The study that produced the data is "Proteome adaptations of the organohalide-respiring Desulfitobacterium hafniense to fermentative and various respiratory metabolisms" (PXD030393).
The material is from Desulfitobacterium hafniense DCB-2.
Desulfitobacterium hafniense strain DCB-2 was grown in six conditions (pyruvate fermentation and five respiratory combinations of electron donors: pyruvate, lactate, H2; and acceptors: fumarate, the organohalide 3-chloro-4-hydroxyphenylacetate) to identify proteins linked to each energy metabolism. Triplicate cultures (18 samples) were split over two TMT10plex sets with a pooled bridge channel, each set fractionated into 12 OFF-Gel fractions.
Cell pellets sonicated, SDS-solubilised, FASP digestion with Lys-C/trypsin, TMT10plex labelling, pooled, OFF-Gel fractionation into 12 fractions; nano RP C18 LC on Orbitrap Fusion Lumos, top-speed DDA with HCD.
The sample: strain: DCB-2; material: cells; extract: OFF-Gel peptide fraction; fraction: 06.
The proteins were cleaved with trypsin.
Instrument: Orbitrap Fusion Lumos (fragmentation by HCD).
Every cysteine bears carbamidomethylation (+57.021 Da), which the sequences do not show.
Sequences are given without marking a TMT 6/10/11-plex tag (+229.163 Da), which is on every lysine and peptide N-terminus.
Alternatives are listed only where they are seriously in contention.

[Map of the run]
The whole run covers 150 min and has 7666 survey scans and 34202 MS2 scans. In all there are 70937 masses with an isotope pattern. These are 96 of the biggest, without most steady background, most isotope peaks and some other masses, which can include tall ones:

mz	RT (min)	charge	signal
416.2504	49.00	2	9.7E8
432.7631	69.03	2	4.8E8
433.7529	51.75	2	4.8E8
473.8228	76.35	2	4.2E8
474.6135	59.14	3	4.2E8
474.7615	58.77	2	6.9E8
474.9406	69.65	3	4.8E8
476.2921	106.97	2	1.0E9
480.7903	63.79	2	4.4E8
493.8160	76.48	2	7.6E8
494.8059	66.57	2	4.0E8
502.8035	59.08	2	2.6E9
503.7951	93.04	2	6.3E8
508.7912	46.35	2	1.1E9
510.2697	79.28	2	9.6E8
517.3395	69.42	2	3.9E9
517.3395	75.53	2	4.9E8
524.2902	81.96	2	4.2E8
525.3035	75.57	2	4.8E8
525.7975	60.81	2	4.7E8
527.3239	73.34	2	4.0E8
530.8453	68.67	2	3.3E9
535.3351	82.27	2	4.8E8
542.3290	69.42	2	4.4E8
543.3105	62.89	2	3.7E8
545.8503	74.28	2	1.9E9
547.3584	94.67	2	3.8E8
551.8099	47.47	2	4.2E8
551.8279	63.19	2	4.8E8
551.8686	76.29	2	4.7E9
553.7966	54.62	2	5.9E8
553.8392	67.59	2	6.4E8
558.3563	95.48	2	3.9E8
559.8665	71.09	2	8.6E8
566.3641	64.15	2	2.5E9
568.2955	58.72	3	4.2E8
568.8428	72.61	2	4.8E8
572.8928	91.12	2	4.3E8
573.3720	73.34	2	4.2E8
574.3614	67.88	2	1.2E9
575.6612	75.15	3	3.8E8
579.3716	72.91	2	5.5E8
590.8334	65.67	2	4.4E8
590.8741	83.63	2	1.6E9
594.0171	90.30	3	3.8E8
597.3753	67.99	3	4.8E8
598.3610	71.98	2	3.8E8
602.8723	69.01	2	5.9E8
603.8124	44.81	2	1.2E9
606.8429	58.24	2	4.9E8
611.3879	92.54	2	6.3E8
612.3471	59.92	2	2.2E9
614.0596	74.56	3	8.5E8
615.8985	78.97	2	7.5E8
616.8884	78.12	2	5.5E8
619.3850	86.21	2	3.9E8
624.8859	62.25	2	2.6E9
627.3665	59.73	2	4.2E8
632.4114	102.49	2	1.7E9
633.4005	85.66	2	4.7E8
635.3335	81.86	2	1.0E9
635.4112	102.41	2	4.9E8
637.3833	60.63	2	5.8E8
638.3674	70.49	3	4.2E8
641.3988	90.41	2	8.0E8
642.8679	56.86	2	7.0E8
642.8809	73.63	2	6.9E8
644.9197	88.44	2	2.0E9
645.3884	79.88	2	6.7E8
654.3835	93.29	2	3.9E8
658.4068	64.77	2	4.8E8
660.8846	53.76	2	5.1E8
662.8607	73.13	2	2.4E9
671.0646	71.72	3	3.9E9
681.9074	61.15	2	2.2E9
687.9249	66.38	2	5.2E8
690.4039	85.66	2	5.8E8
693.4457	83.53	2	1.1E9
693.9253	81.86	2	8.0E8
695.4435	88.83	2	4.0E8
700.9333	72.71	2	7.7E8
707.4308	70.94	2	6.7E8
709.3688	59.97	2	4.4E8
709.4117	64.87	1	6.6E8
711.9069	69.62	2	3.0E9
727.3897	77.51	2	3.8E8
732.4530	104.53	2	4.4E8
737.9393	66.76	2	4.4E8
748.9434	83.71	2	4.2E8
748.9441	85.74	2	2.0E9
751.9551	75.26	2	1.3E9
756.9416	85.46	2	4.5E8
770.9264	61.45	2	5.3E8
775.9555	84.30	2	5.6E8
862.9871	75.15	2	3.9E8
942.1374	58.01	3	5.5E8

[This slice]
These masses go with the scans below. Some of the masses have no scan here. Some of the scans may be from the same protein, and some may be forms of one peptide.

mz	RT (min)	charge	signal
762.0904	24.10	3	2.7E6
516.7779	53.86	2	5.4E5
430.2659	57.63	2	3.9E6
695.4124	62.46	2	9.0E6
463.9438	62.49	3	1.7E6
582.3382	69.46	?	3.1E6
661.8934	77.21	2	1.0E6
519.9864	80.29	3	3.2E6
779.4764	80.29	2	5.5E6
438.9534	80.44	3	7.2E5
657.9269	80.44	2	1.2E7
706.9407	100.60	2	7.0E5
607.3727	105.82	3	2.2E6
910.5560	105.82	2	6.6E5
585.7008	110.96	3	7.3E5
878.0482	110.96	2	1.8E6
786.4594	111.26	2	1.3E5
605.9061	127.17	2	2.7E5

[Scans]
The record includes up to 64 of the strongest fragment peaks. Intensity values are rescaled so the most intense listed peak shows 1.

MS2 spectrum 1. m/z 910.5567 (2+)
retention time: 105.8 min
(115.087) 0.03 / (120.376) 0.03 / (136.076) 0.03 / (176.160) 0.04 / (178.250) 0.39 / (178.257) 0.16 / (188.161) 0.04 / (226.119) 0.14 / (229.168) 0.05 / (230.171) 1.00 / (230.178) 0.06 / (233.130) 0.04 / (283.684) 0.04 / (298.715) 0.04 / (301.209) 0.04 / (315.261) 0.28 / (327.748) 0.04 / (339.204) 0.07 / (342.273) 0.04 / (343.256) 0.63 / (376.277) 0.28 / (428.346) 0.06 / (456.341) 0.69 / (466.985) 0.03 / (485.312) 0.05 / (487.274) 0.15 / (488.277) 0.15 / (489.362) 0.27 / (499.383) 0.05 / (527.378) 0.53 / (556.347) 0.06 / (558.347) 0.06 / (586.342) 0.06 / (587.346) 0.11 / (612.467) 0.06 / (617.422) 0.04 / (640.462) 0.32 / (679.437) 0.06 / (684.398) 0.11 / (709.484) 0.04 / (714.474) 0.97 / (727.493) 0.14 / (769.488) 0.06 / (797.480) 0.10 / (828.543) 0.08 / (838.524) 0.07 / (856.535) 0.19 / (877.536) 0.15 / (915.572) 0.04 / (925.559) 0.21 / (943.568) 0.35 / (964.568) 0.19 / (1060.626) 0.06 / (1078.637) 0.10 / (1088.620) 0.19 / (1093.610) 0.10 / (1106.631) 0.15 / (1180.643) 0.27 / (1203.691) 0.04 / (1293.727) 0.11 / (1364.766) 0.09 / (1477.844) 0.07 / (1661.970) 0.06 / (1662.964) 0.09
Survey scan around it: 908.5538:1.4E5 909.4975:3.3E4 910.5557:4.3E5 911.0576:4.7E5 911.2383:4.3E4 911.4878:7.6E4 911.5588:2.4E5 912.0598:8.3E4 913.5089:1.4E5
Assigned peaks: intact tag (230.171), y4 (714.474), b2 (456.341), b1 (343.256), b3 (527.378), b7 (943.568), b4 (640.462), a1 (315.261), y1 (376.277), y2 (489.362), y8 (1180.643), b7-H2O (925.559), b8-H2O (1088.620), b6 (856.535), y6 (964.568), b8 (1106.631), y5 (877.536), b5 (727.493), int. PQ (226.119), y9 (1293.727), y7 (1093.610), a8 (1078.637), y10 (1364.766), a6 (828.543), b6-H2O (838.524), int. PQL (339.204), y11 (1477.844), a4 (612.467), a2 (428.346), a3 (499.383), b9 (1203.691), a7 (915.572), b5-H2O (709.484), y3 (617.422), imm. Y (136.076)
Sequence: LLAISESYPQLK
P(correct): 99%

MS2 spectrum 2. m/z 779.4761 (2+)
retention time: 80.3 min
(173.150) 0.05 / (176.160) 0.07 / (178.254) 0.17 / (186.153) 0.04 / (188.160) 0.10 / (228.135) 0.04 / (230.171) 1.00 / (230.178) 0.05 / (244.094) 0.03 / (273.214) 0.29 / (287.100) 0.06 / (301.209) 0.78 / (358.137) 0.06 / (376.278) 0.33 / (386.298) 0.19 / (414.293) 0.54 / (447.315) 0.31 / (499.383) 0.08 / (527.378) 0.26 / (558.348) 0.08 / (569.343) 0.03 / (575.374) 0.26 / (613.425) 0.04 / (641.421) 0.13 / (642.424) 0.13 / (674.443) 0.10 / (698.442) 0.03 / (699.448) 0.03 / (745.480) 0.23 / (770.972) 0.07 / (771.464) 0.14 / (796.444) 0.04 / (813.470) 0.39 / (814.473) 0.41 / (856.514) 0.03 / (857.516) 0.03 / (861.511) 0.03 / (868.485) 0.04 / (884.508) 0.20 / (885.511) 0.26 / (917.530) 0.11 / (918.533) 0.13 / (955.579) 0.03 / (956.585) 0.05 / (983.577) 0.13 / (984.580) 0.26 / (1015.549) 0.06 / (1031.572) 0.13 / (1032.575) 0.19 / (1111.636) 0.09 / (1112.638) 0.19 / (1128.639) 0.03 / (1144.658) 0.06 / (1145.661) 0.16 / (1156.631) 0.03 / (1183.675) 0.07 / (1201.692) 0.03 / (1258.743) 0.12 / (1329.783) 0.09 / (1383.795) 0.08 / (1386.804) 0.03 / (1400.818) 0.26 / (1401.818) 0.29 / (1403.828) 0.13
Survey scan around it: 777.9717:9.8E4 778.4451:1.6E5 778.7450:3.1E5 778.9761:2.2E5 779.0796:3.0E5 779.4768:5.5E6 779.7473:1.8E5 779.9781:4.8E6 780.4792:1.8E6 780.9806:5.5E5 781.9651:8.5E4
Assigned peaks: intact tag (230.171), b1 (301.209), b2 (414.293), b6 isotope (814.473), b6 (813.470), y1 (376.278), y2 (447.315), a1 (273.214), y3 (575.374), b3 (527.378), y5 (745.480), b7 (884.508), a2 (386.298), y8 (1031.572), b8 (983.577), b4 (641.421), y7 isotope (918.533), y7 (917.530), y4 (674.443), b9 (1111.636), y3-NH3 (558.348), a3 (499.383), int. NGDA (358.137), y9 (1144.658), int. NGD (287.100), b6-NH3 (796.444), a4 (613.425), int. LN (228.135), int. GDA (244.094), a8 (955.579), a7 (856.514), b5 (698.442)
Sequence: ALLNGDAVQAK
P(correct): 99%

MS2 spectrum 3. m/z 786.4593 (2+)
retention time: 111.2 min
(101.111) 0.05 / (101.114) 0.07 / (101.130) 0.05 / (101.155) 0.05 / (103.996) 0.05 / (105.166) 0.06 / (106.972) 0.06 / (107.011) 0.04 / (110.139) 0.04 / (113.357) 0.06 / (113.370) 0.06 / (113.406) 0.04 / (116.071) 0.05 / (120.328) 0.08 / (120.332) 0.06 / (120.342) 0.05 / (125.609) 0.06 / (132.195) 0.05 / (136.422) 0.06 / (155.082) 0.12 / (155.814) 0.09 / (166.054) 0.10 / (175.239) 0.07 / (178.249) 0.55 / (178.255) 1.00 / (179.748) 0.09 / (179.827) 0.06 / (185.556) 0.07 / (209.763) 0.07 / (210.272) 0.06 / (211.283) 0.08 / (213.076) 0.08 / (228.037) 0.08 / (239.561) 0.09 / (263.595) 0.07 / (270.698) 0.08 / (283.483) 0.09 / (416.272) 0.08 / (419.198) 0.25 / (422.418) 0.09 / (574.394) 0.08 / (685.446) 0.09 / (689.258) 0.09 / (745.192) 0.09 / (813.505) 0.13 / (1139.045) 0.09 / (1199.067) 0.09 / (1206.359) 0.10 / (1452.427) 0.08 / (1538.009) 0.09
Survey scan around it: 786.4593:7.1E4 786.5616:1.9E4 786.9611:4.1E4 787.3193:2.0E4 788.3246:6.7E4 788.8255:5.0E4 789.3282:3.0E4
Assigned peaks: y4 (419.198), b7 (813.505), y1 (166.054), b5 (685.446), b2 (416.272)
Sequence: VSIVGAGIAGVPGVM(ox)
P(correct): 60%
Competing matches: VSIVGAGIAGVP(ox)GVM (confidence 10%)
Too few site-determining ions to place the modification firmly.

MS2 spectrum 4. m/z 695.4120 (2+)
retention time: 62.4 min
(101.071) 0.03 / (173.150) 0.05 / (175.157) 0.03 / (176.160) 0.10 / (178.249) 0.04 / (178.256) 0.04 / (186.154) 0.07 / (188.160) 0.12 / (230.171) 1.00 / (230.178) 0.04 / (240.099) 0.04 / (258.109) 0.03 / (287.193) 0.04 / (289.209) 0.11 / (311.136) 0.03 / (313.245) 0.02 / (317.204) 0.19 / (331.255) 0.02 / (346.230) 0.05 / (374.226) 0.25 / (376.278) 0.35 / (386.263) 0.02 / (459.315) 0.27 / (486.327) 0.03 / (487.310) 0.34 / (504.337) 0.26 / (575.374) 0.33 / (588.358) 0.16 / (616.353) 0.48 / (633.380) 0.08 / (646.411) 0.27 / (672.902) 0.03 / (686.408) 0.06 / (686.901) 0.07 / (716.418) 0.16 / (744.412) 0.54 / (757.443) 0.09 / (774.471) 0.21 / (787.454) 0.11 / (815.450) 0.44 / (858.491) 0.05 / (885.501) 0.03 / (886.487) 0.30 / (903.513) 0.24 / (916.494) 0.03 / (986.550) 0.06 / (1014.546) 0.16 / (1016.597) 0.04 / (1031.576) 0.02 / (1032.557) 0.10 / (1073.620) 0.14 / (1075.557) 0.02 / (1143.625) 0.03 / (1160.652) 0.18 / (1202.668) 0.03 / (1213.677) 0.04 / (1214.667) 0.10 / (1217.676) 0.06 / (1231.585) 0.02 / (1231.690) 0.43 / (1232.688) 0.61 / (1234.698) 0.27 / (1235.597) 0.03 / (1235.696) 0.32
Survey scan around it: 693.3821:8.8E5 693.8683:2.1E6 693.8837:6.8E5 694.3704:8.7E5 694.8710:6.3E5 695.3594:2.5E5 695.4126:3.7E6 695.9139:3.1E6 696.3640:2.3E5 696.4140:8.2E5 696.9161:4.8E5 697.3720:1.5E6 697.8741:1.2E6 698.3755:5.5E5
Assigned peaks: intact tag (230.171), b5 (744.412), b4 (616.353), b6 (815.450), y1 (376.278), b3 (487.310), y3 (575.374), b7 (886.487), y4 (646.411), a3 (459.315), y2 (504.337), b2 (374.226), y6 (903.513), y5 (774.471), b1 (317.204), a4 (588.358), b8 (1014.546), a5 (716.418), y8 (1073.620), a1 (289.209), a6 (787.454), y5-NH3 (757.443), p-NH3 2+ (686.901), a8 (986.550), p-H2O 2+ (686.408), a7 (858.491), a2 (346.230), y7 (1016.597), int. EQ-H2O (240.099), y2-H2O (486.327), y6-H2O (885.501), int. EQ (258.109), imm. Q (101.071)
Sequence: SGLEQAAQK
P(correct): 99%

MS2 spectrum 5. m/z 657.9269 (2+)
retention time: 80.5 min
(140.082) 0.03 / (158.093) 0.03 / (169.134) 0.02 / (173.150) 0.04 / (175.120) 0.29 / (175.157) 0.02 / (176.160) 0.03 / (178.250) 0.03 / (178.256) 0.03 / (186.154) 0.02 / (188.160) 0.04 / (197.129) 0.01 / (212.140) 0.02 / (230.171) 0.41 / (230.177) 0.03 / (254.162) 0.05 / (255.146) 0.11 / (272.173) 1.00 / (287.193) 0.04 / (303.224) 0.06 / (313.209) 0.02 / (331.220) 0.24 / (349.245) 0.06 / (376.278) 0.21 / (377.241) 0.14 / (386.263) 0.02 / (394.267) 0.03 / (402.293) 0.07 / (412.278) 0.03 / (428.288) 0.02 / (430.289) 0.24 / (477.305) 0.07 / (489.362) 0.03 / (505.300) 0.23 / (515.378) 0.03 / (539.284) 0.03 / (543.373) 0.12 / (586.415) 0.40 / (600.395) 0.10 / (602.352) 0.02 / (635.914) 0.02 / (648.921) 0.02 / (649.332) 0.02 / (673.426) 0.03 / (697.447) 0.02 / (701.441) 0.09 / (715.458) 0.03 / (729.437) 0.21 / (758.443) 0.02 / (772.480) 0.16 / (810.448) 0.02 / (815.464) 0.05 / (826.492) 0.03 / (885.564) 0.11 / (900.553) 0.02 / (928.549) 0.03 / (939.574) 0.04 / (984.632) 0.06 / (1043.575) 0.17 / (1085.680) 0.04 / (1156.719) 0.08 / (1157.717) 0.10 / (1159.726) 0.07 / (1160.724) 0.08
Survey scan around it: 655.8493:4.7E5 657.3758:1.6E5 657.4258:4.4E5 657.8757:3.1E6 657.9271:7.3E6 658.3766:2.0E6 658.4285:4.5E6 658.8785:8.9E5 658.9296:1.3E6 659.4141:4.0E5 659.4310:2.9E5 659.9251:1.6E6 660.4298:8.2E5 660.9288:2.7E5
Assigned peaks: intact tag (230.171), y3 (586.415), b1 (331.220), b2 (430.289), y1 (376.278), b5 (729.437), y5 (772.480), b3 (543.373), y6 (885.564), b4 (600.395), a5 (701.441), a2 (402.293), a1 (303.224), y7 (984.632), b7 (939.574), b6 (826.492), a3 (515.378), y4 (715.458), b2-H2O (412.278), y2 (489.362), p-H2O 2+ (648.921), y4-H2O (697.447)
Sequence: TVIGEPIK
P(correct): 99%

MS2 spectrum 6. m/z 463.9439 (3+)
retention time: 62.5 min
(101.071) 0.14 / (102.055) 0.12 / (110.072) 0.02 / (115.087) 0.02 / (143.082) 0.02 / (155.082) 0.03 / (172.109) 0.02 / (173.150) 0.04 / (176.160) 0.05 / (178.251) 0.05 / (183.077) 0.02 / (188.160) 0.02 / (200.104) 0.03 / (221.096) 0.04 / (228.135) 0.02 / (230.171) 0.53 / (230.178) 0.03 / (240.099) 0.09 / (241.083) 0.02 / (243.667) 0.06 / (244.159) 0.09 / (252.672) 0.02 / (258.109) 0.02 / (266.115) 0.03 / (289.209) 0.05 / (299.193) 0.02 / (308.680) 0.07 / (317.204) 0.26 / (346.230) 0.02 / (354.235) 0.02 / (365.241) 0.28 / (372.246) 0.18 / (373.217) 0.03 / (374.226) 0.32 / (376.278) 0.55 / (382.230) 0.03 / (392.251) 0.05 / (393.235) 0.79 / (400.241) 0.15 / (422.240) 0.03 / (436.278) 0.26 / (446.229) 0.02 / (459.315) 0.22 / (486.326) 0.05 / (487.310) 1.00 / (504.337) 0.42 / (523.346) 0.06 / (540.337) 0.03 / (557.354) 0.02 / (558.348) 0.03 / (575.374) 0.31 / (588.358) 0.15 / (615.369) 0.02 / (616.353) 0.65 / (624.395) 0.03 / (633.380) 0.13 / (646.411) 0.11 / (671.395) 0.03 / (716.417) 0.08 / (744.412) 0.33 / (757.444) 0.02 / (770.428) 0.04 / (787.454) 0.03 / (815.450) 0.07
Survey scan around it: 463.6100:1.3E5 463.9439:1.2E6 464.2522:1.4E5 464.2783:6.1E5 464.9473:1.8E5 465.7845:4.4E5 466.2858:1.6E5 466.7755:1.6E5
The same neutral mass as scan 4, in a different charge state and at about the same time. The peaks in common include that scan's b3, b4, b5, b6, y1, y2, y3 and y4.
Assigned peaks: b3 (487.310), b4 (616.353), y1 (376.278), intact tag (230.171), y2 (504.337), b5 (744.412), b2 (374.226), y3 (575.374), b1 (317.204), a3 (459.315), a4 (588.358), imm. Q (101.071), imm. E (102.055), y4 (646.411), y2-NH3 2+ (244.159), int. EQ-H2O (240.099), a5 (716.417), b6 (815.450), y2-H2O (486.326), a1 (289.209), y3-NH3 (558.348), a6 (787.454), int. QA (200.104), a2 (346.230), int. EQ (258.109), int. AA (143.082), y2 2+ (252.672), int. QA-CO (172.109), y5-NH3 (757.444), int. AA-CO (115.087)
Sequence: SGLEQAAQK
P(correct): 99%

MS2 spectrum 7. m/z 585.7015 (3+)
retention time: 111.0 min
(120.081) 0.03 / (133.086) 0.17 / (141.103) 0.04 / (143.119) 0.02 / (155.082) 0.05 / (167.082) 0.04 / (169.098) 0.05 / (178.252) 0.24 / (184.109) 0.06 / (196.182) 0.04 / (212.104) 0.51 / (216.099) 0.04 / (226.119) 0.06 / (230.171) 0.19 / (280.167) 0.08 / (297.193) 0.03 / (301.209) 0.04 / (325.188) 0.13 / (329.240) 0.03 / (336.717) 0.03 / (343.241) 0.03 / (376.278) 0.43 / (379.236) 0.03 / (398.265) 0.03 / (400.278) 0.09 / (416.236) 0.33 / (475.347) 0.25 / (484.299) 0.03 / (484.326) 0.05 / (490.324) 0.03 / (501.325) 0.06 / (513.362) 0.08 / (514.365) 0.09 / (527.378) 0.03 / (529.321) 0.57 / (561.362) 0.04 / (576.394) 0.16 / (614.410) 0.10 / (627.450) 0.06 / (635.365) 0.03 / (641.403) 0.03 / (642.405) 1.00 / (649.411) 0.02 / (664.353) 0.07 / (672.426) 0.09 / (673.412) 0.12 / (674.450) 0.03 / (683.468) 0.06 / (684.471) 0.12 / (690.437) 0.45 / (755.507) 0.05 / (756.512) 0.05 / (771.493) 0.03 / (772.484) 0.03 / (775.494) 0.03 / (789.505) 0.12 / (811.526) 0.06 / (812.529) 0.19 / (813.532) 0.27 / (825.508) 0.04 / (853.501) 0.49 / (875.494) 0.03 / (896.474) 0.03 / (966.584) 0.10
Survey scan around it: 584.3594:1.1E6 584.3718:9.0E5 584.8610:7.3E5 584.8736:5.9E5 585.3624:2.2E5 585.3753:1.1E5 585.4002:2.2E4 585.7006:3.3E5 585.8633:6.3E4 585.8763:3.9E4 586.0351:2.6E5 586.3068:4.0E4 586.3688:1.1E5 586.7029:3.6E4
Assigned peaks: b4 (642.405), b3 (529.321), int. PN (212.104), b6 (853.501), y4 (690.437), y1 (376.278), b2 (416.236), y2 (475.347), intact tag (230.171), y3 (576.394), int. IPN (325.188), y5 (789.505), y4-NH3 (673.412), b7 (966.584), a4 (614.410), y4-H2O (672.426), a3 (501.325), int. PN-CO (184.109), b1 (301.209), int. NT (216.099), a6 (825.508), y5-NH3 (772.484), y4-H2O 2+ (336.717), y5-H2O (771.493)
Sequence: ADLIPNLVNTVK
P(correct): 99%

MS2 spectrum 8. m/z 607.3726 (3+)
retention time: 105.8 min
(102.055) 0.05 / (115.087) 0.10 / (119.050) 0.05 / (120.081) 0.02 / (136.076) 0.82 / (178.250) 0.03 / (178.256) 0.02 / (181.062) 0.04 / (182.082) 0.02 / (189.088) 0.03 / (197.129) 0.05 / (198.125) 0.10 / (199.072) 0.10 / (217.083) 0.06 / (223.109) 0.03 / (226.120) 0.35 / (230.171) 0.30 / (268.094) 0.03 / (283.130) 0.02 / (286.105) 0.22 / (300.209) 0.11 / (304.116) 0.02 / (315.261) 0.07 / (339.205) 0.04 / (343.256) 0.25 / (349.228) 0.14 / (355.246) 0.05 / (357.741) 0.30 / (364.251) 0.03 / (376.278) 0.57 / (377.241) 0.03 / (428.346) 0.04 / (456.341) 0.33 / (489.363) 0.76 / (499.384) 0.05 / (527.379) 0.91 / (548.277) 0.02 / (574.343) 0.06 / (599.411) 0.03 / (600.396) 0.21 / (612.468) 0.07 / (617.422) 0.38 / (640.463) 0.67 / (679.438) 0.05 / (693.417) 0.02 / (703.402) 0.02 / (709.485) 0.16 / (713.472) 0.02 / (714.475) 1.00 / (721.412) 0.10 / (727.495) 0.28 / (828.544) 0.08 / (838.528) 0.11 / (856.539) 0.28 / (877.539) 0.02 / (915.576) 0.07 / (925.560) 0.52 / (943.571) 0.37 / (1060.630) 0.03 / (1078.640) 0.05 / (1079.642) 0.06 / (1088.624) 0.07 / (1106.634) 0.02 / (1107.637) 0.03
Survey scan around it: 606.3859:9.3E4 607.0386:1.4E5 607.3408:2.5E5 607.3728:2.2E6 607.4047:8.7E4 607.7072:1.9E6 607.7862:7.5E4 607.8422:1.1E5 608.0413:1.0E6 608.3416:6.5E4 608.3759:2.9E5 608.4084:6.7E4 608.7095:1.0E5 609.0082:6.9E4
Same neutral mass as scan 1, at another charge and at about the same time. The peaks in common include scan 1's b6, b7, b8, y1, y2, y3, y4 and y5.
Assigned peaks: y4 (714.475), b3 (527.379), imm. Y (136.076), y2 (489.363), b4 (640.463), y1 (376.278), b7-H2O (925.560), y3 (617.422), b7 (943.571), int. PQ (226.120), b2 (456.341), intact tag (230.171), y4 2+ (357.741), b6 (856.539), b5 (727.495), b1 (343.256), int. SES-H2O (286.105), y3-NH3 (600.396), b5-H2O (709.485), y4-NH3 2+ (349.228), b6-H2O (838.528), int. PQ-CO (198.125), int. SE-H2O (199.072), a6 (828.544), a1 (315.261), b8-H2O (1088.624), a7 (915.576), a4 (612.468), a8 isotope (1079.642), int. SE (217.083), imm. E (102.055), a8 (1078.640), a3 (499.384), a2 (428.346), int. PQL (339.205), int. SE-CO (189.088), y3-H2O (599.411), b8 isotope (1107.637), y5 (877.539), int. SES (304.116), b8 (1106.634)
Sequence: LLAISESYPQLK
P(correct): 99%

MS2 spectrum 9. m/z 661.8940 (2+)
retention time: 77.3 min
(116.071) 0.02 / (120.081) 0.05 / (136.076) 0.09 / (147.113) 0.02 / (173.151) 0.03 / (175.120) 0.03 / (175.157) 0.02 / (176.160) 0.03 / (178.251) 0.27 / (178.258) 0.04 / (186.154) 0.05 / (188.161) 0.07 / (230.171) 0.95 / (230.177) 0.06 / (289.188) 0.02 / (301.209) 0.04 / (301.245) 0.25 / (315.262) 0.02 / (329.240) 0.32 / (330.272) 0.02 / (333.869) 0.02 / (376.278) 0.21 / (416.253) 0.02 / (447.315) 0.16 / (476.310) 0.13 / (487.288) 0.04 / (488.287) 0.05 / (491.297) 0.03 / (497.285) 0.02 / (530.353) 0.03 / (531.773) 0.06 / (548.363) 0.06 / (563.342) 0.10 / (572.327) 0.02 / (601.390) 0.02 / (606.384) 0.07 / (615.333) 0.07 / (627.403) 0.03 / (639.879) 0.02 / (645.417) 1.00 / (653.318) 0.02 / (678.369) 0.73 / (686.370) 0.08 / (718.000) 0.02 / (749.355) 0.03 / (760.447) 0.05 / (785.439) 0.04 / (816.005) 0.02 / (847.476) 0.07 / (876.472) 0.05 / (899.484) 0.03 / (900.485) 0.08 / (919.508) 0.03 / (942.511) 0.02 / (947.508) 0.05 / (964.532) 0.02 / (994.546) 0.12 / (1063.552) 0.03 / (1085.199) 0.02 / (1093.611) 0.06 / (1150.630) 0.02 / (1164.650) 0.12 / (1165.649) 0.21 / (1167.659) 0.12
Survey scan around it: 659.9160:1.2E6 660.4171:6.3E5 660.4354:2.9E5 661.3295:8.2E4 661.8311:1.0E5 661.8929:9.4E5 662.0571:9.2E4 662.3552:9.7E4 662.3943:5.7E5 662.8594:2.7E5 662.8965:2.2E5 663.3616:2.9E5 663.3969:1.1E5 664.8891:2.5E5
Assigned peaks: y4 (645.417), intact tag (230.171), b4 (678.369), b1 (329.240), a1 (301.245), y1 (376.278), y2 (447.315), b2 (476.310), y7 (994.546), b3 (563.342), y6 (847.476), y3 (548.363), b6 (876.472), y5 (760.447), imm. F (120.081), b7 (947.508), y3-H2O (530.353), y4-H2O (627.403), a7 (919.508)
Sequence: VFSDPTAK
P(correct): 99%

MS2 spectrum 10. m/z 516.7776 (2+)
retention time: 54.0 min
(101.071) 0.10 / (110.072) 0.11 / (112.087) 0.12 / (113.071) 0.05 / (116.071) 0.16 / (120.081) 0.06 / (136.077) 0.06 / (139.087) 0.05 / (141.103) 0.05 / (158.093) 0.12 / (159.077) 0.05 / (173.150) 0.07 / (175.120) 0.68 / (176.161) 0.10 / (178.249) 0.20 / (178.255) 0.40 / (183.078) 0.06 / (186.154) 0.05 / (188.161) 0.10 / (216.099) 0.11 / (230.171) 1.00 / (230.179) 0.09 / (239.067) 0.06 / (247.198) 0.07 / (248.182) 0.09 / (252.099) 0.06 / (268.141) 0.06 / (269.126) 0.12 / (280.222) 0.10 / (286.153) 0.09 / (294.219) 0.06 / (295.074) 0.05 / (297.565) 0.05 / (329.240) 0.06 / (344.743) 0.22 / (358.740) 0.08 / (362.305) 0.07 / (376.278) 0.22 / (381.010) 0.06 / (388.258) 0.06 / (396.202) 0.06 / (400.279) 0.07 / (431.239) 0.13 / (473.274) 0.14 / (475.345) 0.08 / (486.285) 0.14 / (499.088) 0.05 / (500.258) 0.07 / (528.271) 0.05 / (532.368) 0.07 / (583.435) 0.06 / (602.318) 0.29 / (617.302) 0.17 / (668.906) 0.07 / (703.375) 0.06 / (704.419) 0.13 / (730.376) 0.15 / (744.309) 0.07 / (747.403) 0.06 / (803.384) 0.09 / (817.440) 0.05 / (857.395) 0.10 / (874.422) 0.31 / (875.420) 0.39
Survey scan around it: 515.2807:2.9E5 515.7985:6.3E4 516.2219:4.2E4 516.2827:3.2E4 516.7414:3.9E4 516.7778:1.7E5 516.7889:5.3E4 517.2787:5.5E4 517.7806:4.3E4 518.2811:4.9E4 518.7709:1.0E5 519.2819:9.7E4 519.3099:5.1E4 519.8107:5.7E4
Assigned peaks: no assignments
Sequence: no confident match

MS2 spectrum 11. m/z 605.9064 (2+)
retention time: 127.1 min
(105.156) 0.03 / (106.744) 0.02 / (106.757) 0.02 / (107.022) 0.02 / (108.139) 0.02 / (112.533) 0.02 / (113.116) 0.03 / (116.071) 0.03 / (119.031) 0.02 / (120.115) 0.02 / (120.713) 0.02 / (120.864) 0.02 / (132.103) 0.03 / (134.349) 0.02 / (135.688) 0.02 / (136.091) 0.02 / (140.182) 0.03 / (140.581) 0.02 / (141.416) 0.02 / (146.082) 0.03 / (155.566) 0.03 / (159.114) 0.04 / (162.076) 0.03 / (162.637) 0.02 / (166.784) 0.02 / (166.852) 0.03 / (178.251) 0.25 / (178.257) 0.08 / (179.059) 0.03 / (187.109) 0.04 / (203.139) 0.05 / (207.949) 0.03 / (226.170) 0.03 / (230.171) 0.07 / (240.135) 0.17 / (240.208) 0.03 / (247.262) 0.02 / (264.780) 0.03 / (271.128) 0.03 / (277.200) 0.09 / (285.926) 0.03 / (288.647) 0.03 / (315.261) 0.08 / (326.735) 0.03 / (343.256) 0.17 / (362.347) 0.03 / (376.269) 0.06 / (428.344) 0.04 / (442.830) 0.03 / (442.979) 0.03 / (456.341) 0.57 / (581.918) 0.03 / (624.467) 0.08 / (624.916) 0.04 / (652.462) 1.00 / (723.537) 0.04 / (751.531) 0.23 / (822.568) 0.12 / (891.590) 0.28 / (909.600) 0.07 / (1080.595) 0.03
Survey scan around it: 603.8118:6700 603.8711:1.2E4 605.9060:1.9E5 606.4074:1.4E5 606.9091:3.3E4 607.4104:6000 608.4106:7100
Assigned peaks: b4 (652.462), b2 (456.341), b7-H2O (891.590), b5 (751.531), b1 (343.256), b6 (822.568), a1 (315.261), a4 (624.467), b7 (909.600), intact tag (230.171), y2 (203.139), a2 (428.344), a5 (723.537), int. SV-CO (159.114), int. SV (187.109), y1 (132.103)
Sequence: IIPVVASVAL
P(correct): 99%

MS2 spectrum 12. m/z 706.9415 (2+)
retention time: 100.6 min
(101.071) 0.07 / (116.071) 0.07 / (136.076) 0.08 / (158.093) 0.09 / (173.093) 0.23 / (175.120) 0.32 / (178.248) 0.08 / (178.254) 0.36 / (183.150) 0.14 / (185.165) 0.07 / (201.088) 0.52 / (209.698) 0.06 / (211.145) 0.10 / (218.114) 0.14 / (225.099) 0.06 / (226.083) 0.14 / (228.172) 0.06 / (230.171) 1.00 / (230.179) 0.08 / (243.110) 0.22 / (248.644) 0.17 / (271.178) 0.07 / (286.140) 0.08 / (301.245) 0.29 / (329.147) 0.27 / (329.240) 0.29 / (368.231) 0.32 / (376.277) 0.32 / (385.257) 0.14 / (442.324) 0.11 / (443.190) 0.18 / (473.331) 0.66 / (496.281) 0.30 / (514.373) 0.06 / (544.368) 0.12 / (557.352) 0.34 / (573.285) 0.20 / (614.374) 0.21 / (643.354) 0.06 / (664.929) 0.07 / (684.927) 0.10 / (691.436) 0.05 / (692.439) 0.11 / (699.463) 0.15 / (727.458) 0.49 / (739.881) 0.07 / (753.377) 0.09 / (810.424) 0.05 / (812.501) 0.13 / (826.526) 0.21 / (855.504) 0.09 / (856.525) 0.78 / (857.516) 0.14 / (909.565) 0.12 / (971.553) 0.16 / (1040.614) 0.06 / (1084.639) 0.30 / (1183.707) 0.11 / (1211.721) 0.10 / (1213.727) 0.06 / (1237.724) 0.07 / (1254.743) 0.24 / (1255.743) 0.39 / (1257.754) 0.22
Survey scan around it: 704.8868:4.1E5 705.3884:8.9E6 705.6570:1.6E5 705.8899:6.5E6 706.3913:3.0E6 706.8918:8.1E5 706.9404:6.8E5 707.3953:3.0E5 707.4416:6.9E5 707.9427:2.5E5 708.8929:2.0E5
Assigned peaks: intact tag (230.171), y8 (856.525), b5 (727.458), b3 (557.352), y3-NH3 (368.231), y1 (175.120), y10 (1084.639), b1 (329.240), a1 (301.245), b4 (614.374), b6 (826.526), y9 (971.553), a5 (699.463), y3 (385.257), b7-H2O (909.565), b2 (442.324), y1-NH3 (158.093), int. LDG (286.140), y2-NH3 (271.178)
Sequence: VLDGLVTTPIR
P(correct): 99%

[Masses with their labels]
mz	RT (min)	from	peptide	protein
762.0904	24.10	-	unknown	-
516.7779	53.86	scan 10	unknown	-
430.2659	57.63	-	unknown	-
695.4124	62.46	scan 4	SGLEQAAQK	Riboflavin biosynthesis protein (B8FR02)
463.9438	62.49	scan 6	SGLEQAAQK	Riboflavin biosynthesis protein (B8FR02)
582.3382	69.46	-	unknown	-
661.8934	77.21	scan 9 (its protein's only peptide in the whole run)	VFSDPTAK	4Fe-4S ferredoxin iron-sulfur binding domain protein (B8FRA1) (rests on one peptide)
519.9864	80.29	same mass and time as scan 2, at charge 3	ALLNGDAVQAK	Riboflavin biosynthesis protein (B8FR02)
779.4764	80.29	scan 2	ALLNGDAVQAK	Riboflavin biosynthesis protein (B8FR02)
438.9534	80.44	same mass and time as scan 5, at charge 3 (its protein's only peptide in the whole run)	TVIGEPIK	Sporulation protein YtfJ (B8FY84) (rests on one peptide)
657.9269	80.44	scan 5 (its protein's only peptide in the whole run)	TVIGEPIK	Sporulation protein YtfJ (B8FY84) (rests on one peptide)
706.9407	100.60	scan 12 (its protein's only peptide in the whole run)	VLDGLVTTPIR	Transcriptional regulator, LysR family (B8FV36) (rests on one peptide)
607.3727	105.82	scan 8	LLAISESYPQLK	LemA family protein (B8FX51)
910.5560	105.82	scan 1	LLAISESYPQLK	LemA family protein (B8FX51)
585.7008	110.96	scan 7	ADLIPNLVNTVK	LemA family protein (B8FX51)
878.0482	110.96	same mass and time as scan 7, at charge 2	ADLIPNLVNTVK	LemA family protein (B8FX51)
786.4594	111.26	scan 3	VSIVGAGIAGVPGVM(ox) (uncertain)	Aspartokinase (B8FQY9), if the peptide is right
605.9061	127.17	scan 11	IIPVVASVAL	Probable nitronate monooxygenase (B8FRS5)

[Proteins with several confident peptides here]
- Scans 1, 7 and 8: 2 peptides of LemA family protein (Dhaf_0874, B8FX51). These scans cover residues 47-58 and 101-112 of its 185 residues.
- Scans 2, 4 and 6: 2 peptides of Riboflavin biosynthesis protein (Dhaf_3672, B8FR02). These scans cover residues 35-43 and 168-178 of its 318 residues.